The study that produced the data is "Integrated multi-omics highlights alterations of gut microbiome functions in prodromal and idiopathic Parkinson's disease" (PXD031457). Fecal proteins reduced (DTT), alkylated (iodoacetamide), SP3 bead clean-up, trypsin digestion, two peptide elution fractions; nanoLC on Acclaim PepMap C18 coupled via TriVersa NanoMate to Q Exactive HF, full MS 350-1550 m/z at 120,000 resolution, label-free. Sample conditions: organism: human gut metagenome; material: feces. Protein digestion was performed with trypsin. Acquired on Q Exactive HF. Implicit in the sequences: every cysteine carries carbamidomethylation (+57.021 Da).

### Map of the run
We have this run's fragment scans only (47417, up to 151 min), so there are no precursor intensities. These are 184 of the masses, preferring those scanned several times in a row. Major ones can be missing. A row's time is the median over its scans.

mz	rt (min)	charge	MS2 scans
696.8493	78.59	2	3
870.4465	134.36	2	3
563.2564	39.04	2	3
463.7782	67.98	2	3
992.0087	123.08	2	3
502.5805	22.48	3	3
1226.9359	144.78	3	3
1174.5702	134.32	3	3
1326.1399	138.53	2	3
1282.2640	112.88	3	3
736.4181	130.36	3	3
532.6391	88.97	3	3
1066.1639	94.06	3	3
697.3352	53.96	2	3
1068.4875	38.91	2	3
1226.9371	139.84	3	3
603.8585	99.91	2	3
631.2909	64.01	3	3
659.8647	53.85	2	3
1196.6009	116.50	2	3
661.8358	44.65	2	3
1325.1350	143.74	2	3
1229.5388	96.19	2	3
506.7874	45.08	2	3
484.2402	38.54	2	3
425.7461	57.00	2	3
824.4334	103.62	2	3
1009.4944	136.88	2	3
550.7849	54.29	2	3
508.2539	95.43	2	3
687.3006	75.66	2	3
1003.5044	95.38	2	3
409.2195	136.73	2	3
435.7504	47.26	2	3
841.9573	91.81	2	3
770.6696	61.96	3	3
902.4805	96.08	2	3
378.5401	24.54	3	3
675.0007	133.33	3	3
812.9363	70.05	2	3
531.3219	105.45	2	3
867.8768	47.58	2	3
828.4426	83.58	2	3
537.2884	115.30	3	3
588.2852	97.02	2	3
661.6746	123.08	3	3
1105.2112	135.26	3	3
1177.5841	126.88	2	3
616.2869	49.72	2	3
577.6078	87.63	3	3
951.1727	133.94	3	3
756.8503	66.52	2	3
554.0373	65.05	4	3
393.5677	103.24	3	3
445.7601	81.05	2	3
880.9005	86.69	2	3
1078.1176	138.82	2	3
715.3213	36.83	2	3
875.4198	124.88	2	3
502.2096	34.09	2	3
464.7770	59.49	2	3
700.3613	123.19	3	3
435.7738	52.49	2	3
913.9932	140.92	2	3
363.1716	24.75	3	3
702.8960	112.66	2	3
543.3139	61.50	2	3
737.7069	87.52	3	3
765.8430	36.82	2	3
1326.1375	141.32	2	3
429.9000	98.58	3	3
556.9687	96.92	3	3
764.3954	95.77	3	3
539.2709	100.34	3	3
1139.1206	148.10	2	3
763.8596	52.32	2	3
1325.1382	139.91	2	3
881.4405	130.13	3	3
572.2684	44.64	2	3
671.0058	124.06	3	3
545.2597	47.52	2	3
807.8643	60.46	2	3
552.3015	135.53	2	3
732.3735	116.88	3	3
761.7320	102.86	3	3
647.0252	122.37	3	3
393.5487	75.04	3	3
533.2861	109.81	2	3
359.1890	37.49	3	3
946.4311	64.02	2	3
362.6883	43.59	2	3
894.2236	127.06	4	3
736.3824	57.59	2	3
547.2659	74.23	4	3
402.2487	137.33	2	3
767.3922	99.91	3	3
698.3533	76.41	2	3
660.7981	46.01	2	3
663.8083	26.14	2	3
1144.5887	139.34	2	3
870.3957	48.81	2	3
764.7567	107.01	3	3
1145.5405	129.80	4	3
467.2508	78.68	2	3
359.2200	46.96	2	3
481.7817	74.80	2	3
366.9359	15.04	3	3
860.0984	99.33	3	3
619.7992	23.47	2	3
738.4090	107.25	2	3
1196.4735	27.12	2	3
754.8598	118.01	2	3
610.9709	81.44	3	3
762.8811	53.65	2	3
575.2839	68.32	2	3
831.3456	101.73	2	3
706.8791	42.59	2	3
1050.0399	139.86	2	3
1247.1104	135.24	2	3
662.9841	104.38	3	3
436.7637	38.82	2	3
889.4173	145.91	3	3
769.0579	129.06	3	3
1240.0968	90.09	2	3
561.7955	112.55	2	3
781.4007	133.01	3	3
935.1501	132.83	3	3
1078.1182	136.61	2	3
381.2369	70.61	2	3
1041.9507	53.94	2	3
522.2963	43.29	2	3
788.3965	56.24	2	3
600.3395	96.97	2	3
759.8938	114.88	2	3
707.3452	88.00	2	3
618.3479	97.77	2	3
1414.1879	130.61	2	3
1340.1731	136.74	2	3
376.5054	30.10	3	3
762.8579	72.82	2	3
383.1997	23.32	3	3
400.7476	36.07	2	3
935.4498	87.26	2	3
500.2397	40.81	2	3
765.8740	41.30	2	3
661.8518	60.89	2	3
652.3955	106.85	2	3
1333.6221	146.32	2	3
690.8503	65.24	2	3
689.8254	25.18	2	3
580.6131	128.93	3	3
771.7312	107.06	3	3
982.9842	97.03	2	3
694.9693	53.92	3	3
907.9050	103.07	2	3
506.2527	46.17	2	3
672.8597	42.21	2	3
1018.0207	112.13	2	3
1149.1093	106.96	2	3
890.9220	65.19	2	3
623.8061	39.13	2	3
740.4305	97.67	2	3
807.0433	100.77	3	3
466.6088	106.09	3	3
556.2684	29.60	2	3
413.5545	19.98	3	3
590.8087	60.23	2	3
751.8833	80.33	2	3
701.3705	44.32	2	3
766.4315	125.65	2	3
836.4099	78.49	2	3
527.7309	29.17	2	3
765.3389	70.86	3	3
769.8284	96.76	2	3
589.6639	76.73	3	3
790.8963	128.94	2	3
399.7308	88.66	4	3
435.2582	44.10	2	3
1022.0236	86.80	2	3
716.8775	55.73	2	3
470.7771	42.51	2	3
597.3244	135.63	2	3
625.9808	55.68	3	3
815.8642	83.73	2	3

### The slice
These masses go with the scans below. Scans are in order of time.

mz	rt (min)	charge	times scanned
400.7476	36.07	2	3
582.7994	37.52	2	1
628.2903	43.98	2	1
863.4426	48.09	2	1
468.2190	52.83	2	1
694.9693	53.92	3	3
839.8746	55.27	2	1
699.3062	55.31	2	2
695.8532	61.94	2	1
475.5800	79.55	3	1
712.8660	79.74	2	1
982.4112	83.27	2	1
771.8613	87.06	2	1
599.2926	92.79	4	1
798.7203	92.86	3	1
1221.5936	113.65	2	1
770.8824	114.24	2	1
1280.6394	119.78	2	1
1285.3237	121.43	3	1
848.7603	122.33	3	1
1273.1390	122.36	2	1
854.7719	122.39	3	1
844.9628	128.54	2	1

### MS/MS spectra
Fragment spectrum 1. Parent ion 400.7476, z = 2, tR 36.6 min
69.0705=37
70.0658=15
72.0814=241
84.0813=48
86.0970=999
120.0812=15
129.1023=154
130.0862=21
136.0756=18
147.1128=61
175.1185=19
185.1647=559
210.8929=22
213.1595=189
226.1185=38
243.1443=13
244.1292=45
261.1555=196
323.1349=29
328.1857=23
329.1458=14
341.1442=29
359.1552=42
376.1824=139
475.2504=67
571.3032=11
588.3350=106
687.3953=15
Assignments:
mz,ion
72.0814,immonium V
84.0813,immonium K-NH3
86.0970,immonium L/I
129.1023,y1-H2O
130.0862,y1-NH3
147.1128,y1
185.1647,a2
213.1595,b2
243.1443,y2-H2O
244.1292,y2-NH3
261.1555,y2
328.1857,internal-LVD
329.1458,internal-VDN
359.1552,y3-NH3
376.1824,y3
475.2504,y4
571.3032,y5-NH3
588.3350,y5
Interpretation: IVLVDNK
Match probability: 0.95

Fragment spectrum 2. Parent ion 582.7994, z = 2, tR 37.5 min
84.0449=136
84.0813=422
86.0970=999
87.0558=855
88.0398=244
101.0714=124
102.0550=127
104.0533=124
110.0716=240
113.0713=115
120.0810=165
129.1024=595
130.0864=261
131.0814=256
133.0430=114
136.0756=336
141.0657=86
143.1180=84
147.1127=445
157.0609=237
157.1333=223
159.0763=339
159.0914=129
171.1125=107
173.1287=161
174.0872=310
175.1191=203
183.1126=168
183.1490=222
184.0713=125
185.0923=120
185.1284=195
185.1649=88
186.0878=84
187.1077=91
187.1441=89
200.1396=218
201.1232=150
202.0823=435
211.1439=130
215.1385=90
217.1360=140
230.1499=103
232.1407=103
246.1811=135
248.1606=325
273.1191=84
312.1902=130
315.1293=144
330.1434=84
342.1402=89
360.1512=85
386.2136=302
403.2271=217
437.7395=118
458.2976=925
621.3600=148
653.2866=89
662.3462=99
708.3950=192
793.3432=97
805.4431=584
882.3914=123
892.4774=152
Assignments:
mz,ion
84.0813,immonium K-NH3
86.0970,immonium L/I
87.0558,immonium N
129.1024,y1-H2O
130.0864,y1-NH3
131.0814,a2
136.0756,immonium Y
141.0657,b2-H2O
147.1127,y1
159.0763,b2
174.0872,internal-SN-CO
183.1490,internal-PL-CO
184.0713,internal-SN-H2O
185.0923,internal-SP
187.1441,internal-LT-CO
202.0823,internal-SN
211.1439,internal-PL
215.1385,internal-LT
230.1499,y2-H2O
248.1606,y2
273.1191,b3
312.1902,internal-PLT
342.1402,b4-H2O
360.1512,b4
403.2271,y7 2+
437.7395,y8-H2O 2+
458.2976,y4
621.3600,y5
708.3950,y6
805.4431,y7
892.4774,y8
Interpretation: ASNSPSYPLTK
Match probability: 0.99

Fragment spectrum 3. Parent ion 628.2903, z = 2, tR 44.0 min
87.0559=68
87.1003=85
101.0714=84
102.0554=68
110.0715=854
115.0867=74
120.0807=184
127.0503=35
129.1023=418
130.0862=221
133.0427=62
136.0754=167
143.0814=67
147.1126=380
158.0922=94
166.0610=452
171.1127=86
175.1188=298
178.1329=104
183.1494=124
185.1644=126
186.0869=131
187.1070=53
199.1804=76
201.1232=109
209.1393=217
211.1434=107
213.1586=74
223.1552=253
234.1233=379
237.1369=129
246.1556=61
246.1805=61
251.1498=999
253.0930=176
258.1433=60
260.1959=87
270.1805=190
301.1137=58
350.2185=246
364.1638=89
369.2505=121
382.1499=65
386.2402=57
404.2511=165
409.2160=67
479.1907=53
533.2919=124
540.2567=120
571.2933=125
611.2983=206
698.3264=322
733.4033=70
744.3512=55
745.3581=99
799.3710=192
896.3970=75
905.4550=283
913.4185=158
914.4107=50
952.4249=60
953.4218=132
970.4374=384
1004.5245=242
Assignments:
mz,ion
87.0559,immonium N
136.0754,immonium Y
158.0922,y1-NH3
175.1188,y1
246.1556,y2
258.1433,a3
409.2160,y3
540.2567,y4
611.2983,y5
698.3264,y6
799.3710,y7
896.3970,y8-NH3
913.4185,y8
952.4249,y9-H2O
953.4218,y9-NH3
970.4374,y9
Interpretation: GDIGNTSAMYAR
Match probability: 0.99

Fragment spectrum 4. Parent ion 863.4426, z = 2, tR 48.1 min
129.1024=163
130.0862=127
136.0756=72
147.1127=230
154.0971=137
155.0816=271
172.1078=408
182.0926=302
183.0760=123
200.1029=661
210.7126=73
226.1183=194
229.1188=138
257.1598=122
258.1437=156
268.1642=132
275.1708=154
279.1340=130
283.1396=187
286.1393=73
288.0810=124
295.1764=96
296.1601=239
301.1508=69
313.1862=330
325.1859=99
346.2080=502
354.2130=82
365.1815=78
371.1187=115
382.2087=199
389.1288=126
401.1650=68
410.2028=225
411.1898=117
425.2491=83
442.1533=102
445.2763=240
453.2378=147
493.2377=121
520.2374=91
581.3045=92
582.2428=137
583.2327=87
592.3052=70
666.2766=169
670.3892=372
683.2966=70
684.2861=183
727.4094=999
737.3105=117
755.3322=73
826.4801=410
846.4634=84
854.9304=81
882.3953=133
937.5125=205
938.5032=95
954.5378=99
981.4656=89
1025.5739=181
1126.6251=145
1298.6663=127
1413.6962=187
Assignments:
mz,ion
129.1024,y1-H2O
130.0862,y1-NH3
147.1127,y1
155.0816,internal-GP
172.1078,a2
182.0926,b2-H2O
183.0760,b2-NH3
200.1029,b2
226.1183,internal-PQ
229.1188,internal-ID
257.1598,y2-H2O
258.1437,y2-NH3
275.1708,y2
283.1396,internal-GPQ
286.1393,internal-IDG
288.0810,internal-DGD
295.1764,b3-H2O
296.1601,b3-NH3
301.1508,internal-TAQ
313.1862,b3
325.1859,internal-PQV
346.2080,y3
382.2087,internal-QVGP
389.1288,internal-DGDT
401.1650,internal-IDGD
410.2028,b4-H2O
411.1898,b4-NH3
445.2763,y4
583.2327,b6-NH3
670.3892,y6
683.2966,b7-H2O
684.2861,b7-NH3
727.4094,y7
826.4801,y8
854.9304,prec-NH3 2+
882.3953,b9-H2O
937.5125,y9-NH3
954.5378,y9
981.4656,b10-H2O
1025.5739,y10
1126.6251,y11
1298.6663,y13
1413.6962,y14
Interpretation: QAIDGDTAQVGPQVAQK
Match probability: 0.99

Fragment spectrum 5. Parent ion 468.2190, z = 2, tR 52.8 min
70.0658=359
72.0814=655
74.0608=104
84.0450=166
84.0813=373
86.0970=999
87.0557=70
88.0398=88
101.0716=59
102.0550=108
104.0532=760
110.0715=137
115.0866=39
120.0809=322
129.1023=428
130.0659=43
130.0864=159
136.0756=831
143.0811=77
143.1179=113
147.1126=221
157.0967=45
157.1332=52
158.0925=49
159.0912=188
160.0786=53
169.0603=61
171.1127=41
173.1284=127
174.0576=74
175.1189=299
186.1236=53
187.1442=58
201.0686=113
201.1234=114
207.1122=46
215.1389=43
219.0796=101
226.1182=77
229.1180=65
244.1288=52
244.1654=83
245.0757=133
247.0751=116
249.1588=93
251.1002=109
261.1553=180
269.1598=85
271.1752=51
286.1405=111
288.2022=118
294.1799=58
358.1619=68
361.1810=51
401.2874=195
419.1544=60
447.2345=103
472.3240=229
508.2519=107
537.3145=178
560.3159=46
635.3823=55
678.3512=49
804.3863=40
Assignments: no ion series assigned
Interpretation: no reliable match

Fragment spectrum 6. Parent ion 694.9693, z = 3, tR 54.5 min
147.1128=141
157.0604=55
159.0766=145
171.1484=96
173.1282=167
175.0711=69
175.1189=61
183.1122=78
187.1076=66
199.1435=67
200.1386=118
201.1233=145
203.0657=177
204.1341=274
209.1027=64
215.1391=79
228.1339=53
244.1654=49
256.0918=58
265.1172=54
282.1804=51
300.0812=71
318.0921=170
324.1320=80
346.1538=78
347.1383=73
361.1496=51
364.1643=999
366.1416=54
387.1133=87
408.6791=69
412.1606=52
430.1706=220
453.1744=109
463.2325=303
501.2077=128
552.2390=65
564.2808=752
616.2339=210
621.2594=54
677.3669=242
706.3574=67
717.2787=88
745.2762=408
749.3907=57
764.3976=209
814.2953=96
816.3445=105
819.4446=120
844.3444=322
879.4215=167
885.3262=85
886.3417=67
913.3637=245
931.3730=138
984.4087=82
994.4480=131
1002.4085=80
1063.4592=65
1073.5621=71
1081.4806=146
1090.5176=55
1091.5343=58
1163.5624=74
Assignments:
mz,ion
147.1128,y1
159.0766,internal-SA
173.1282,internal-SI-CO
175.0711,internal-SD-CO
183.1122,internal-SI-H2O
187.1076,y2-NH3
201.1233,internal-SI
203.0657,internal-SD
204.1341,y2
209.1027,internal-HA
215.1391,internal-IT
265.1172,a2
300.0812,internal-SDD-H2O
318.0921,internal-SDD
324.1320,internal-HAD
346.1538,y3-H2O
347.1383,y3-NH3
364.1643,y3
412.1606,b3-H2O
430.1706,b3
453.1744,internal-EHAD
463.2325,y4
501.2077,b4
564.2808,y5
616.2339,b5
677.3669,y6
717.2787,a6
745.2762,b6
764.3976,y7
816.3445,a7
844.3444,b7
879.4215,y8
913.3637,b8-H2O
931.3730,b8
984.4087,b9-H2O
994.4480,y9
1002.4085,b9
1081.4806,y10
Interpretation: YEHADEVSASDDSITVCGK
Match probability: 0.99

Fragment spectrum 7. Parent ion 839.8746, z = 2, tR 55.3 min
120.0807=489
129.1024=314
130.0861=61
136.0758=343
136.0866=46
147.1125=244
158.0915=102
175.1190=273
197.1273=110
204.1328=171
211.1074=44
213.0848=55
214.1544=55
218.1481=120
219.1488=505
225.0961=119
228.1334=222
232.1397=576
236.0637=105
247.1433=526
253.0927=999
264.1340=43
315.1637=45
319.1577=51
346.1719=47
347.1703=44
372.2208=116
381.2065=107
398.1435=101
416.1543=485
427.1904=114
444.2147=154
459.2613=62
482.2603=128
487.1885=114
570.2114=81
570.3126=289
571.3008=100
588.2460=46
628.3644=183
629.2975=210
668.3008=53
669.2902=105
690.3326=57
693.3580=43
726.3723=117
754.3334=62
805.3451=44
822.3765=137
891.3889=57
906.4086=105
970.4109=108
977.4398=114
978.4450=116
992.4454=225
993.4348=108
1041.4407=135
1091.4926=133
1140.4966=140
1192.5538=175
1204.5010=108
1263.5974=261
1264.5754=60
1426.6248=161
Assignments:
mz,ion
120.0807,immonium F
136.0758,immonium Y
158.0915,y1-NH3
175.1190,y1
213.0848,internal-PD
225.0961,a2
232.1397,y2
253.0927,b2
347.1703,y3
398.1435,b3-H2O
416.1543,b3
427.1904,y4-NH3
444.2147,y4
487.1885,b4
588.2460,b5
629.2975,y6
669.2902,b6-H2O
891.3889,y8
992.4454,y9
1091.4926,y10
1192.5538,y11
1263.5974,y12
Interpretation: DHYATVTFDNAPDGR
Match probability: 0.99

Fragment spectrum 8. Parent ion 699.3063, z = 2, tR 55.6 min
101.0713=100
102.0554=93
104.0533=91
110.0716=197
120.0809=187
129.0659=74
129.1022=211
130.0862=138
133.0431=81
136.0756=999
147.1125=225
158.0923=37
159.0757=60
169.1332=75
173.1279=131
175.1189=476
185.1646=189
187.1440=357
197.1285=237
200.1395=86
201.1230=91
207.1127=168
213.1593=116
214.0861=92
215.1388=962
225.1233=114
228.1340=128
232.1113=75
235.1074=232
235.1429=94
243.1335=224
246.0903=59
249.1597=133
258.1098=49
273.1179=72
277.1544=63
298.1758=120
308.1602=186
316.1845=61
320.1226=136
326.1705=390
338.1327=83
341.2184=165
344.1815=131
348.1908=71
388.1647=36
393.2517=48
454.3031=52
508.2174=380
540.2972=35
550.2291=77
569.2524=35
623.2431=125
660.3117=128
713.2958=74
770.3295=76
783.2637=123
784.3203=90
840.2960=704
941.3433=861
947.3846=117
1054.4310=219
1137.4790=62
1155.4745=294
Assignments:
mz,ion
102.0554,a1
104.0533,immonium M
133.0431,immonium C(cam)
158.0923,y1-NH3
159.0757,internal-TG
175.1189,y1
215.1388,a2
225.1233,b2-H2O
243.1335,b2
273.1179,y2-NH3
316.1845,a3
326.1705,b3-H2O
344.1815,b3
508.2174,y4
540.2972,b5-H2O
623.2431,y5
840.2960,y7
941.3433,y8
1054.4310,y9
1155.4745,y10
Interpretation: EITLTGCDSMDR
Match probability: 0.99

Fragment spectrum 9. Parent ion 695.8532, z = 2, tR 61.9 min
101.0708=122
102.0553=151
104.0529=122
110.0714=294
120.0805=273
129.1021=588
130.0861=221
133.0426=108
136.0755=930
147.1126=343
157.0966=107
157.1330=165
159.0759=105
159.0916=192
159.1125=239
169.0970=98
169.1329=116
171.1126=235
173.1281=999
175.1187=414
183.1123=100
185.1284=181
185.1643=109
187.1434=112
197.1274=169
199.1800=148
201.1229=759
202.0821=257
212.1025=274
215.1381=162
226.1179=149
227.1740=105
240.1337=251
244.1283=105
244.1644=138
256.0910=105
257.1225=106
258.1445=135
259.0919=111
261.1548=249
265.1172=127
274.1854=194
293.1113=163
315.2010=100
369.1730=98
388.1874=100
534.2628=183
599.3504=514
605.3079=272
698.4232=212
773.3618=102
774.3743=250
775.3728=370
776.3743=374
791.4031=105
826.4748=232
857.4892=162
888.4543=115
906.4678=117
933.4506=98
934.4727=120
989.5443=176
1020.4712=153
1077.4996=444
Assignments:
mz,ion
129.1021,y1-H2O
130.0861,y1-NH3
133.0426,immonium C(cam)
147.1126,y1
173.1281,a2
183.1123,b2-H2O
201.1229,b2
240.1337,internal-SVA-H2O
244.1283,y2-NH3
258.1445,internal-SVA
261.1548,y2
534.2628,y4
605.3079,y5
774.3743,y7-NH3
791.4031,y7
1020.4712,y10
1077.4996,y11
Interpretation: SLIGGGDSVACINK
Match probability: 0.99

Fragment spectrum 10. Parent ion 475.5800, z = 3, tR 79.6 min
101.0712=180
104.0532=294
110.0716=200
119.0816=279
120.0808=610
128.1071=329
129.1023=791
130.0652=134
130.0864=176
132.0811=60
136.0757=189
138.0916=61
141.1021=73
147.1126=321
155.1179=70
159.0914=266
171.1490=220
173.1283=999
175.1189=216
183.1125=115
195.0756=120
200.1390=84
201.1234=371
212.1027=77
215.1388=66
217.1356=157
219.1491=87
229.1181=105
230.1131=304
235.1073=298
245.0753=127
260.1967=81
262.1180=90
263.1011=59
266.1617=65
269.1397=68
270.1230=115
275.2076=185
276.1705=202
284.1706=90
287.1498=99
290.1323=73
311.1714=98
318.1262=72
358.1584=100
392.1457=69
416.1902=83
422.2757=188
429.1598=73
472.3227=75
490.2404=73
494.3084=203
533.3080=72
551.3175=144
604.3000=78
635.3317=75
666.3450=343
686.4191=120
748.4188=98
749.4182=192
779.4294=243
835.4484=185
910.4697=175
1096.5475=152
Assignments:
mz,ion
101.0712,immonium Q
104.0532,immonium M
120.0808,immonium F
129.1023,y1-H2O
130.0864,y1-NH3
147.1126,y1
159.0914,immonium W
173.1283,a2
183.1125,b2-H2O
201.1234,b2
212.1027,internal-TQ-H2O
229.1181,internal-ID
230.1131,internal-TQ
245.0753,internal-DE
275.2076,y2
276.1705,internal-FK
290.1323,internal-WM-CO
311.1714,b3-H2O
318.1262,internal-WM
358.1584,internal-IDE
392.1457,internal-DEF
416.1902,internal-TQW
422.2757,y3
533.3080,y4-H2O
551.3175,y4
604.3000,y9-NH3 2+
666.3450,y5
779.4294,y6
910.4697,y7
1096.5475,y8
Interpretation: VTQWMIDEFKK
Match probability: 0.50
Runners-up: VTQWMLDEFKK (0.50)

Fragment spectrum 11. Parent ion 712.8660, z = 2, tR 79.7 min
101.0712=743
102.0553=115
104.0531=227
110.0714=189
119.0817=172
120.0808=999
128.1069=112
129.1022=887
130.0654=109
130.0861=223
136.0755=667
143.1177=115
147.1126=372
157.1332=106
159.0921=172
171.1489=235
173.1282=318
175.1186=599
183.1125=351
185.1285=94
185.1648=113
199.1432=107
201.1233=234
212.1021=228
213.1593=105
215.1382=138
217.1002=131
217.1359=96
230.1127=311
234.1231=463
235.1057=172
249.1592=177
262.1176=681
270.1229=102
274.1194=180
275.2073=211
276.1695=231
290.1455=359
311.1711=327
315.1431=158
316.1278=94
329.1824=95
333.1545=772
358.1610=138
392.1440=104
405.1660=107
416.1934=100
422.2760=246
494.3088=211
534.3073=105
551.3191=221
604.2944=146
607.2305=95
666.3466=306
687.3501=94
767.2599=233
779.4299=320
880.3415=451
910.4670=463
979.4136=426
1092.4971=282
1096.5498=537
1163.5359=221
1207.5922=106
Assignments:
mz,ion
101.0712,immonium Q
102.0553,immonium E
104.0531,immonium M
120.0808,immonium F
129.1022,y1-H2O
130.0861,y1-NH3
147.1126,y1
159.0921,immonium W
173.1282,a2
183.1125,b2-H2O
201.1233,b2
275.2073,y2
311.1711,b3-H2O
329.1824,b3
358.1610,internal-IDE
392.1440,internal-DEF
416.1934,internal-TQW
422.2760,y3
551.3191,y4
604.2944,y9-NH3 2+
666.3466,y5
779.4299,y6
910.4670,y7
1096.5498,y8
1207.5922,y9-NH3
Interpretation: VTQWMIDEFKK
Match probability: 0.50
Runners-up: VTQWMLDEFKK (0.50)

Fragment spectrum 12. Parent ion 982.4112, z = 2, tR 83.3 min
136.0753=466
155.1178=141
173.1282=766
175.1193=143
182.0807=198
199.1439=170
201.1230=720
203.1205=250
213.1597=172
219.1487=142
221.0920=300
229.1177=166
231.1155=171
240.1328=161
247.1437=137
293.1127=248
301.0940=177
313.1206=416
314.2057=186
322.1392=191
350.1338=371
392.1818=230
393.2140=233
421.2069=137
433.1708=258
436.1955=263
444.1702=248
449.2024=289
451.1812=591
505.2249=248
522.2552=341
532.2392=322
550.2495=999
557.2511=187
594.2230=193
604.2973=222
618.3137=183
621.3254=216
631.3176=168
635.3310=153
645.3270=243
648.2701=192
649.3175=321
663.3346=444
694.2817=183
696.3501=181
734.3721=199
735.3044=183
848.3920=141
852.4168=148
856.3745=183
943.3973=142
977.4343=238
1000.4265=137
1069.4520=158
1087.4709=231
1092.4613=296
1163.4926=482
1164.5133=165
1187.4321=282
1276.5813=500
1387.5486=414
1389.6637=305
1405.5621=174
Assignments:
mz,ion
136.0753,immonium Y
173.1282,a2
182.0807,y1
201.1230,b2
313.1206,y2
314.2057,b3
694.2817,b13-H2O 2+
696.3501,b6
856.3745,b7
943.3973,b8
1000.4265,b9
1069.4520,b10-H2O
1087.4709,b10
1387.5486,b13-H2O
1405.5621,b13
Interpretation: TVLMNHCSGSCGTFVMY
Match probability: 0.99

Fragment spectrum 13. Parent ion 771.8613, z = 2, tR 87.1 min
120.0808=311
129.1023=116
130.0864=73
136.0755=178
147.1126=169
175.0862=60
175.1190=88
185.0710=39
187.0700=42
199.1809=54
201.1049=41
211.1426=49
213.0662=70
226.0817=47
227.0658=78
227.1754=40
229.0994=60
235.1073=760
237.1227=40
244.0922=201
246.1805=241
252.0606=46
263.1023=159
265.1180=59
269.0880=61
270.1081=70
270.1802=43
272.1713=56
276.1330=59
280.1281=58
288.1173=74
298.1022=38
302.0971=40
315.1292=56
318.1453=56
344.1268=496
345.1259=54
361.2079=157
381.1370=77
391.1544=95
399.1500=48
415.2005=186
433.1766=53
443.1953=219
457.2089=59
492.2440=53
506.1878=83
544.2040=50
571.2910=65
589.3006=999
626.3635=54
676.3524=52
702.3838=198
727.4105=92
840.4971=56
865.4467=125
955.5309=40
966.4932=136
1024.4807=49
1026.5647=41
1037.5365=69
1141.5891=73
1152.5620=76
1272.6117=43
Assignments:
mz,ion
120.0808,immonium F
129.1023,y1-H2O
130.0864,y1-NH3
136.0755,immonium Y
147.1126,y1
187.0700,internal-DA
201.1049,internal-PM-CO
211.1426,internal-LP
229.0994,internal-PM
235.1073,a2
237.1227,internal-TY-CO
244.0922,internal-QD
246.1805,y2
263.1023,b2
265.1180,internal-TY
270.1081,internal-DAT-H2O
276.1330,internal-FQ
288.1173,internal-DAT
315.1292,internal-QDA
344.1268,internal-PMD
361.2079,y3
443.1953,internal-PMDV
457.2089,internal-LPMD
492.2440,y4
506.1878,b4
571.2910,y5-H2O
589.3006,y5
702.3838,y6
865.4467,y7
966.4932,y8
1037.5365,y9
1152.5620,y10
Interpretation: DFQDATYLPMDVK
Match probability: 0.99

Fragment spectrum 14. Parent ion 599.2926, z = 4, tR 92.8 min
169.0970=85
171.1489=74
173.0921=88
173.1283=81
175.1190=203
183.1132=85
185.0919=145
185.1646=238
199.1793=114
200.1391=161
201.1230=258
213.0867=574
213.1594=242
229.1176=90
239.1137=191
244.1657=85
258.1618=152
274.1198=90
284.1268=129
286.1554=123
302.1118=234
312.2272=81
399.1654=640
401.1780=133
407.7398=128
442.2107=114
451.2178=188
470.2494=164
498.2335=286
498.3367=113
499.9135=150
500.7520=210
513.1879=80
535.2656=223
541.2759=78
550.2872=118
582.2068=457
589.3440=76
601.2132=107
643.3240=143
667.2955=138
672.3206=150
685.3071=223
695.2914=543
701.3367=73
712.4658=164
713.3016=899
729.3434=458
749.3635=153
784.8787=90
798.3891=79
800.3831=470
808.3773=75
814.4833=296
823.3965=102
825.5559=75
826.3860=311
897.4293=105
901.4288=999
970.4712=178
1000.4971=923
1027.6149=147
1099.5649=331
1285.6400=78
Assignments:
mz,ion
169.0970,internal-AP
173.0921,internal-TA
173.1283,internal-SL-CO
175.1190,y1
183.1132,internal-SL-H2O
185.0919,internal-PD-CO
201.1230,internal-SL
213.0867,internal-PD
239.1137,b2
258.1618,internal-WV-CO
274.1198,internal-CI
286.1554,internal-WV
302.1118,internal-DW
399.1654,internal-PDW
401.1780,internal-DWV
442.2107,y8-H2O 2+
451.2178,y8 2+
498.2335,internal-PDWV
499.9135,y13 3+
500.7520,y9 2+
513.1879,b5
535.2656,y4
541.2759,y10-H2O 2+
550.2872,y10 2+
582.2068,b6-H2O
643.3240,y11 2+
672.3206,y5
685.3071,a7
695.2914,b7-H2O
713.3016,b7
729.3434,y6
749.3635,y13 2+
784.8787,y14 2+
798.3891,a8
800.3831,y7
808.3773,b8-H2O
826.3860,b8
897.4293,b9
901.4288,y8
1000.4971,y9
1099.5649,y10
1285.6400,y11
Interpretation: HTCGGSLIAPDWVVTAGHCISR
Match probability: 0.99

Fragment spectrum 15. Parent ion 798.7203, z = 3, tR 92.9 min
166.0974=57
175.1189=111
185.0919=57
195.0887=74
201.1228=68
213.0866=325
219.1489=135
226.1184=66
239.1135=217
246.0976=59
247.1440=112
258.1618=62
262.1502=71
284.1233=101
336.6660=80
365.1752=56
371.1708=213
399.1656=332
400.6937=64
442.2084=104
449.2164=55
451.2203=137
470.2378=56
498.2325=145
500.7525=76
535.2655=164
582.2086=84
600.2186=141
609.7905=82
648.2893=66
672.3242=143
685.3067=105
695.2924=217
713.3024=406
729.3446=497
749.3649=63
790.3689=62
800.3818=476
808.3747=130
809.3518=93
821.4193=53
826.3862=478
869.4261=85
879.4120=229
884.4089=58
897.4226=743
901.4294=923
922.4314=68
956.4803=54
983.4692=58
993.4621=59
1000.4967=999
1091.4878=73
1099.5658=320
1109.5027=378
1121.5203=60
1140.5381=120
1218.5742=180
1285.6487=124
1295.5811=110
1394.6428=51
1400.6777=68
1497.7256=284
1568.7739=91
Same neutral mass as scan 14, in a different charge state and at about the same time. The peaks in common include scan 14's y7, y8, y8 2+, y9, y9 2+, y10, y11 and y13 2+.
Assignments:
mz,ion
175.1189,y1
185.0919,internal-PD-CO
195.0887,internal-GH
201.1228,internal-SL
213.0866,internal-PD
239.1135,b2
262.1502,y2
284.1233,internal-APD
336.6660,y5 2+
365.1752,y6 2+
399.1656,internal-PDW
400.6937,y7 2+
442.2084,y8-H2O 2+
449.2164,b9 2+
451.2203,y8 2+
498.2325,internal-PDWV
500.7525,y9 2+
535.2655,y4
582.2086,b6-H2O
600.2186,b6
648.2893,b12 2+
672.3242,y5
685.3067,a7
695.2924,b7-H2O
713.3024,b7
729.3446,y6
749.3649,y13 2+
800.3818,y7
808.3747,b8-H2O
826.3862,b8
869.4261,a9
879.4120,b9-H2O
884.4089,y8-NH3
897.4226,b9
901.4294,y8
983.4692,y9-NH3
1000.4967,y9
1091.4878,b11-H2O
1099.5658,y10
1109.5027,b11
1285.6487,y11
1295.5811,b12
1394.6428,b13
1400.6777,y12
1497.7256,y13
1568.7739,y14
Interpretation: HTCGGSLIAPDWVVTAGHCISR
Match probability: 0.99

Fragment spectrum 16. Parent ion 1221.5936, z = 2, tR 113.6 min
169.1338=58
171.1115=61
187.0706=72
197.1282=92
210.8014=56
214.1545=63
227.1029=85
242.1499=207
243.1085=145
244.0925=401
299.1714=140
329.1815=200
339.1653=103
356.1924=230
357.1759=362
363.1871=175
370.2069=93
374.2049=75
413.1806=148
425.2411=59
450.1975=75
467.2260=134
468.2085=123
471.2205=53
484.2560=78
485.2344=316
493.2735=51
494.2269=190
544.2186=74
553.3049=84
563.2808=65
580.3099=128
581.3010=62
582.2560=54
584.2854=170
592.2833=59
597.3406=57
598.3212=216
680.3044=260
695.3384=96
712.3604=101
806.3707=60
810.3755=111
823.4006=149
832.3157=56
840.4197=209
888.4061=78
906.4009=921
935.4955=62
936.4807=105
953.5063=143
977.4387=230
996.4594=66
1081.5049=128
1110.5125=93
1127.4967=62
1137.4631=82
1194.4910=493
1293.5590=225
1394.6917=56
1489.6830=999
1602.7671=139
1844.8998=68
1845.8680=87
Assignments:
mz,ion
169.1338,internal-PV-CO
171.1115,internal-GL
187.0706,b2
197.1282,internal-PV
214.1545,internal-LQ-CO
227.1029,internal-PE
242.1499,internal-LQ
243.1085,internal-NQ
244.0925,b3
299.1714,internal-GLQ
329.1815,a4
339.1653,b4-H2O
356.1924,internal-QIN
357.1759,b4
363.1871,y3
370.2069,internal-AGLQ
413.1806,internal-PEW
467.2260,b5-H2O
468.2085,b5-NH3
485.2344,b5
494.2269,y4
544.2186,internal-PEWM
580.3099,b6-H2O
584.2854,internal-PVVGCA
598.3212,b6
680.3044,y5
695.3384,b7-NH3
712.3604,b7
823.4006,b8-NH3
840.4197,b8
906.4009,y7
935.4955,b9-H2O
936.4807,b9-NH3
953.5063,b9
977.4387,y8
1137.4631,y9
1194.4910,y10
1293.5590,y11
1489.6830,y13
1602.7671,y14
Interpretation: DAGLQINQLPVVGCAPEWMSEK
Match probability: 0.99

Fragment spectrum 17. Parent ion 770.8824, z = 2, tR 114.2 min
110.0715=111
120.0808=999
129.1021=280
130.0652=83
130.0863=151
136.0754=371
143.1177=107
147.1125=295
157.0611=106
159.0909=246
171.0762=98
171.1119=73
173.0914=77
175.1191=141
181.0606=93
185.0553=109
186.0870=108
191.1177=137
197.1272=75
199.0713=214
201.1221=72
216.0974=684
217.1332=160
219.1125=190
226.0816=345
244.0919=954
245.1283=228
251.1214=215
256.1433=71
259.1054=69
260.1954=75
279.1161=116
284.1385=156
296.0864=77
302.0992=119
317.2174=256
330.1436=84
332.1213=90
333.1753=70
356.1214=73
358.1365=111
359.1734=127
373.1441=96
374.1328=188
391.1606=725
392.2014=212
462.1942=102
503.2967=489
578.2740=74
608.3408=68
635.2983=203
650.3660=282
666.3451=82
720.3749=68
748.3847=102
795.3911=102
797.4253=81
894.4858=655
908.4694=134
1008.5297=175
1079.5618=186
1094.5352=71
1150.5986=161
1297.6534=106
Assignments:
mz,ion
120.0808,immonium F
129.1021,y1-H2O
130.0863,y1-NH3
143.1177,internal-GI-CO
147.1125,y1
159.0909,immonium W
171.1119,internal-GI
186.0870,internal-AN
191.1177,internal-FA-CO
216.0974,a2
217.1332,internal-PF-CO
219.1125,internal-FA
226.0816,b2-H2O
244.0919,b2
245.1283,internal-PF
260.1954,y2
317.2174,y3
373.1441,b3-H2O
374.1328,b3-NH3
391.1606,b3
462.1942,b4
503.2967,y4
578.2740,internal-PFFW
635.2983,internal-PFFWG
650.3660,y5
748.3847,internal-PFFWGI
797.4253,y6
894.4858,y7
1008.5297,y8
1079.5618,y9
1150.5986,y10
1297.6534,y11
Interpretation: NEFAANPFFWGIK
Match probability: 0.99

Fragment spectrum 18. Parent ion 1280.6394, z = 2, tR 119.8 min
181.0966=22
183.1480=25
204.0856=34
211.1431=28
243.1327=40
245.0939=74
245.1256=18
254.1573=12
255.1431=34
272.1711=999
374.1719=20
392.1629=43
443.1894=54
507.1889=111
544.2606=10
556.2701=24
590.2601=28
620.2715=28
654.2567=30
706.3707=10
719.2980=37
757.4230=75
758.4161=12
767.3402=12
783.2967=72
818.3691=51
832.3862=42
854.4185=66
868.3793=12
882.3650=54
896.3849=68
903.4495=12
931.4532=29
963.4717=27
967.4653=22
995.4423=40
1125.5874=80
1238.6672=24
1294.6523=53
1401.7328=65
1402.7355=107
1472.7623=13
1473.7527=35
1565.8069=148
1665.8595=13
Assignments:
mz,ion
183.1480,a2
211.1431,b2
243.1327,internal-EL
245.0939,internal-PM(ox)
255.1431,y2-NH3
272.1711,y2
392.1629,internal-PM(ox)F
507.1889,internal-PM(ox)FD
556.2701,b5-CH4SO
620.2715,b5
654.2567,internal-PM(ox)FDF
757.4230,y7
767.3402,b6
783.2967,internal-PM(ox)FDFE
832.3862,b7-CH4SO
896.3849,b7
931.4532,b8-CH4SO
995.4423,b8
1125.5874,y11
1238.6672,y12
1565.8069,y15
Interpretation: IPM(ox)FDFEVPTELPGVDSGILDPR
Match probability: 0.90

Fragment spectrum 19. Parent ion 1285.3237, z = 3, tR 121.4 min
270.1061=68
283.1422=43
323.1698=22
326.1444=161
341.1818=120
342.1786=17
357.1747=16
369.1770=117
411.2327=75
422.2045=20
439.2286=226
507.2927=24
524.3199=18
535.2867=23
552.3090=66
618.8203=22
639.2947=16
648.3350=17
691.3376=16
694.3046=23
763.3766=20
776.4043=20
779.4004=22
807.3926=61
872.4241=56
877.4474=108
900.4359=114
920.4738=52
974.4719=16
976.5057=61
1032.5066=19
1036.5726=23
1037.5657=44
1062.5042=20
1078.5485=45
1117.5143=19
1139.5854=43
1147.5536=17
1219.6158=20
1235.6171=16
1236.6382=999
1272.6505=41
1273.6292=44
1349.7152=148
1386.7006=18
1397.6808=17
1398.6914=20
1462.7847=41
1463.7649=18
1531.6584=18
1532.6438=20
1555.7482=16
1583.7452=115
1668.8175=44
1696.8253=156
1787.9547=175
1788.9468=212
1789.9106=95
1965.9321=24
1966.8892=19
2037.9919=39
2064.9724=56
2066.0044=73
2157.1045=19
Assignments:
mz,ion
270.1061,internal-PN(deam)G
283.1422,a2
326.1444,internal-PNN
342.1786,internal-NNL
369.1770,internal-PN(deam)GV
439.2286,y8 2+
552.3090,internal-PNNLI
618.8203,y11 2+
763.3766,b7
776.4043,y7
877.4474,y8
900.4359,b8
974.4719,b19-H2O 2+
976.5057,y9
1078.5485,y20 2+
1139.5854,y10
1219.6158,y11-NH3
1236.6382,y11
1349.7152,y12
1397.6808,b13
1398.6914,b13 isotope
1462.7847,y13
1555.7482,a15
1583.7452,b15
1696.8253,b16
1787.9547,y16
1788.9468,y16 isotope
1965.9321,b19
2064.9724,b20
Interpretation: YFNPIGAHPSAEIGELPN(deam)GVPNNLIPYVTQTAMGIR via the M+2 peak
Match probability: 0.80
Runners-up: YFNPIGAHPSAEIGELPNGVPN(deam)NLIPYVTQTAMGIR via the M+2 peak (0.05); YFNPIGAHPSAEIGELPNGVPNN(deam)LIPYVTQTAMGIR via the M+2 peak (0.05)

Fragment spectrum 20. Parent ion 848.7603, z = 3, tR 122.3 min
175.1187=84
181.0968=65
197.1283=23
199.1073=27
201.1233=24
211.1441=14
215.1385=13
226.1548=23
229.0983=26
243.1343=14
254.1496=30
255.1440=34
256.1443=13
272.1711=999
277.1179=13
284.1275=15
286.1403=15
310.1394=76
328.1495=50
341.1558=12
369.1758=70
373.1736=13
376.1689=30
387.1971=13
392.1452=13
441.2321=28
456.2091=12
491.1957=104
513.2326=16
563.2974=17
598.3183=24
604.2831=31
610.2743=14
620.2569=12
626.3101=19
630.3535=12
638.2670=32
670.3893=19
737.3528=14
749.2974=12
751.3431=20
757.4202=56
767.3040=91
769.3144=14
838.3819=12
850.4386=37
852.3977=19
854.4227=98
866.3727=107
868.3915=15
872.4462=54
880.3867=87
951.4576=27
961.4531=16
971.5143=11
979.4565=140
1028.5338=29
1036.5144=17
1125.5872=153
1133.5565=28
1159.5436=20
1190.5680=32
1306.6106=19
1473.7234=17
Against scan 18, the neutral mass is about 16.01 Da lighter. Shared peaks include that scan's b2, y2, y7 and y11. Moved by the same mass: that scan's b6 to 751.3431, b7 to 880.3867, b8 to 979.4565.
Assignments:
mz,ion
175.1187,y1
181.0968,internal-PT-H2O
197.1283,internal-VP
199.1073,internal-PT
211.1441,b2
215.1385,internal-EL-CO
229.0983,internal-PM
243.1343,internal-EL
254.1496,internal-PGV
255.1440,y2-NH3
272.1711,y2
277.1179,internal-FE
310.1394,internal-PTE-H2O
328.1495,internal-PTE
369.1758,internal-PGVD
373.1736,internal-DSGI
376.1689,internal-PMF
387.1971,y3
392.1452,internal-DFE
441.2321,internal-PTEL
456.2091,internal-PGVDS
491.1957,internal-PMFD
513.2326,internal-PGVDSG
563.2974,y11 2+
604.2831,b5
638.2670,internal-PMFDF
670.3893,y6
751.3431,b6
757.4202,y7
767.3040,internal-PMFDFE
852.3977,a7
872.4462,y8
880.3867,b7
951.4576,a8
961.4531,b8-H2O
971.5143,y9
979.4565,b8
1028.5338,y10
1125.5872,y11
1159.5436,b10-H2O
1306.6106,b11
Interpretation: IPMFDFEVPTELPGVDSGILDPR
Match probability: 0.99

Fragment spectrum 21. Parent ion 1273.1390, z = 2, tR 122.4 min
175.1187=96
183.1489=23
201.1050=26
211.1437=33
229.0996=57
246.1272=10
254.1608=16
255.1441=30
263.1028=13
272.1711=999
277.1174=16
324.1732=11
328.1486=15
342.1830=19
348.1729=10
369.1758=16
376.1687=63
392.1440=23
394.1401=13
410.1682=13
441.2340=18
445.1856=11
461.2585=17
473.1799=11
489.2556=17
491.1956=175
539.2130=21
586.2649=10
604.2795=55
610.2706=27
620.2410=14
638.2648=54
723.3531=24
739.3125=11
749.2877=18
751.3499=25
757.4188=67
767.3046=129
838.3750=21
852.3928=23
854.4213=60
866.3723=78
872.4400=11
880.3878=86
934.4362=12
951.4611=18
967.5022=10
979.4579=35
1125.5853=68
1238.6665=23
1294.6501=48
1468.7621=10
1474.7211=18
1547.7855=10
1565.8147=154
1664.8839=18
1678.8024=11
Assignments:
mz,ion
175.1187,y1
183.1489,a2
201.1050,internal-PM-CO
211.1437,b2
229.0996,internal-PM
254.1608,y2-H2O
255.1441,y2-NH3
263.1028,internal-FD
272.1711,y2
277.1174,internal-FE
324.1732,b3-H2O
328.1486,internal-PTE
342.1830,b3
369.1758,internal-PGVD
376.1687,internal-PMF
392.1440,internal-DFE
394.1401,internal-MFD
410.1682,internal-FDF
441.2340,internal-PTEL
461.2585,a4
489.2556,b4
491.1956,internal-PMFD
539.2130,internal-FDFE
586.2649,b5-H2O
604.2795,b5
638.2648,internal-PMFDF
723.3531,a6
751.3499,b6
757.4188,y7
767.3046,internal-PMFDFE
852.3928,a7
872.4400,y8
880.3878,b7
951.4611,a8
979.4579,b8
1125.5853,y11
1238.6665,y12
1468.7621,y14
1565.8147,y15
1664.8839,y16
Interpretation: IPMFDFEVPTELPGVDSGILDPR via the M+1 peak
Match probability: 0.99

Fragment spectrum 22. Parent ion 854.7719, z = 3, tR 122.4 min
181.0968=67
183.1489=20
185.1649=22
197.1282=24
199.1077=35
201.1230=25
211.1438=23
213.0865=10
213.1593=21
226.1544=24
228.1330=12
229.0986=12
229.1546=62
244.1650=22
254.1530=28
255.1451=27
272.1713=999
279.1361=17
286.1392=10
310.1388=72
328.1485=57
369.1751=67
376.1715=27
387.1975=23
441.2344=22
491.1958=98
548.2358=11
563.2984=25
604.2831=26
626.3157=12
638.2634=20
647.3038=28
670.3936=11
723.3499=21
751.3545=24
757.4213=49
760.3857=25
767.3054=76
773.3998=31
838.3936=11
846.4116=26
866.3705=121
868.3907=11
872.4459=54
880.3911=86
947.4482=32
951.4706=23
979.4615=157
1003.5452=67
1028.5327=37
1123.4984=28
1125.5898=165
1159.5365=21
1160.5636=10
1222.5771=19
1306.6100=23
Assignments:
mz,ion
183.1489,a2
211.1438,b2
213.0865,internal-DP
229.0986,internal-PM
255.1451,y2-NH3
272.1713,y2
369.1751,internal-PGVD
376.1715,internal-PMF
387.1975,y3
441.2344,internal-TELP
491.1958,internal-PMFD
563.2984,y11 2+
604.2831,b5
638.2634,internal-PMFDF
670.3936,y6
723.3499,a6
751.3545,b6
757.4213,y7
767.3054,internal-PMFDFE
872.4459,y8
880.3911,b7
951.4706,a8
979.4615,b8
1028.5327,y10
1125.5898,y11
Interpretation: IPMFDFEVP(ox)TELPGVDSGILDPR via the M+2 peak
Match probability: 0.85

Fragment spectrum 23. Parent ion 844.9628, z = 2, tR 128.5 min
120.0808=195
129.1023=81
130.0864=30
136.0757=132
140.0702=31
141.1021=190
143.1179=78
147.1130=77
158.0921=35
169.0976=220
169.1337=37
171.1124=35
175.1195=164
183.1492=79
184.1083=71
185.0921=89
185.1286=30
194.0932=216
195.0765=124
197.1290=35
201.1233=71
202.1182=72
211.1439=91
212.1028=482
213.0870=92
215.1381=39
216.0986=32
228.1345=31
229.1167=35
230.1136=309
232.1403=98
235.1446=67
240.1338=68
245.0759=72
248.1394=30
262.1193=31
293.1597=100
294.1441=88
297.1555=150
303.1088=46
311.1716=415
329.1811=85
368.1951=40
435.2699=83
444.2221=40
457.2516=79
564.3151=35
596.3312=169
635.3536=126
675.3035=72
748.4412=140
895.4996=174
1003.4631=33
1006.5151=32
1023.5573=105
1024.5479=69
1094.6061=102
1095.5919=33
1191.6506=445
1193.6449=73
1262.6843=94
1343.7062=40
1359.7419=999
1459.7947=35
Assignments:
mz,ion
120.0808,immonium F
141.1021,internal-PA-CO
158.0921,y1-NH3
169.0976,internal-PA
169.1337,internal-VP-CO
175.1195,y1
185.1286,internal-LA
197.1290,internal-VP
201.1233,internal-TV
202.1182,a2
212.1028,b2-H2O
213.0870,b2-NH3
230.1136,b2
240.1338,internal-APA
297.1555,internal-PAQ
311.1716,b3-H2O
329.1811,b3
368.1951,internal-APAQ
435.2699,y3
444.2221,internal-PAQF
564.3151,y4
596.3312,y10 2+
635.3536,y5
748.4412,y6
895.4996,y7
1023.5573,y8
1094.6061,y9
1191.6506,y10
1262.6843,y11
1359.7419,y12
Interpretation: QTVPAPAQFLAELFR via the M+1 peak
Match probability: 0.50
Runners-up: QTVPAPAQFIAELFR via the M+1 peak (0.50)

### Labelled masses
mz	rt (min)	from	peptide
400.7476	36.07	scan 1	IVLVDNK
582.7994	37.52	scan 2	ASNSPSYPLTK
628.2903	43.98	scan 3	GDIGNTSAMYAR
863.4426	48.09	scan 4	QAIDGDTAQVGPQVAQK
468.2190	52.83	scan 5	not assigned
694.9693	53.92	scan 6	YEHADEVSASDDSITVCGK
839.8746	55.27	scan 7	DHYATVTFDNAPDGR
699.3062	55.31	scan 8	EITLTGCDSMDR
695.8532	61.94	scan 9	SLIGGGDSVACINK
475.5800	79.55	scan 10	VTQWMIDEFKK (I or L uncertain)
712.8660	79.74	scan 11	VTQWMIDEFKK (I or L uncertain)
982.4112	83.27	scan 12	TVLMNHCSGSCGTFVMY
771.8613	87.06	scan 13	DFQDATYLPMDVK
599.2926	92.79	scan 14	HTCGGSLIAPDWVVTAGHCISR
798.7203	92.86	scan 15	HTCGGSLIAPDWVVTAGHCISR
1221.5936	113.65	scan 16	DAGLQINQLPVVGCAPEWMSEK
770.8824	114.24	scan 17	NEFAANPFFWGIK
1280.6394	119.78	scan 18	IPM(ox)FDFEVPTELPGVDSGILDPR
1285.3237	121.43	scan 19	YFNPIGAHPSAEIGELPN(deam)GVPNNLIPYVTQTAMGIR via the M+2 peak (uncertain)
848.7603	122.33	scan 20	IPMFDFEVPTELPGVDSGILDPR
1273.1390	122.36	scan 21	IPMFDFEVPTELPGVDSGILDPR via the M+1 peak
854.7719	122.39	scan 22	IPMFDFEVP(ox)TELPGVDSGILDPR via the M+2 peak
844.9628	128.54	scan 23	QTVPAPAQFLAELFR via the M+1 peak (I or L uncertain)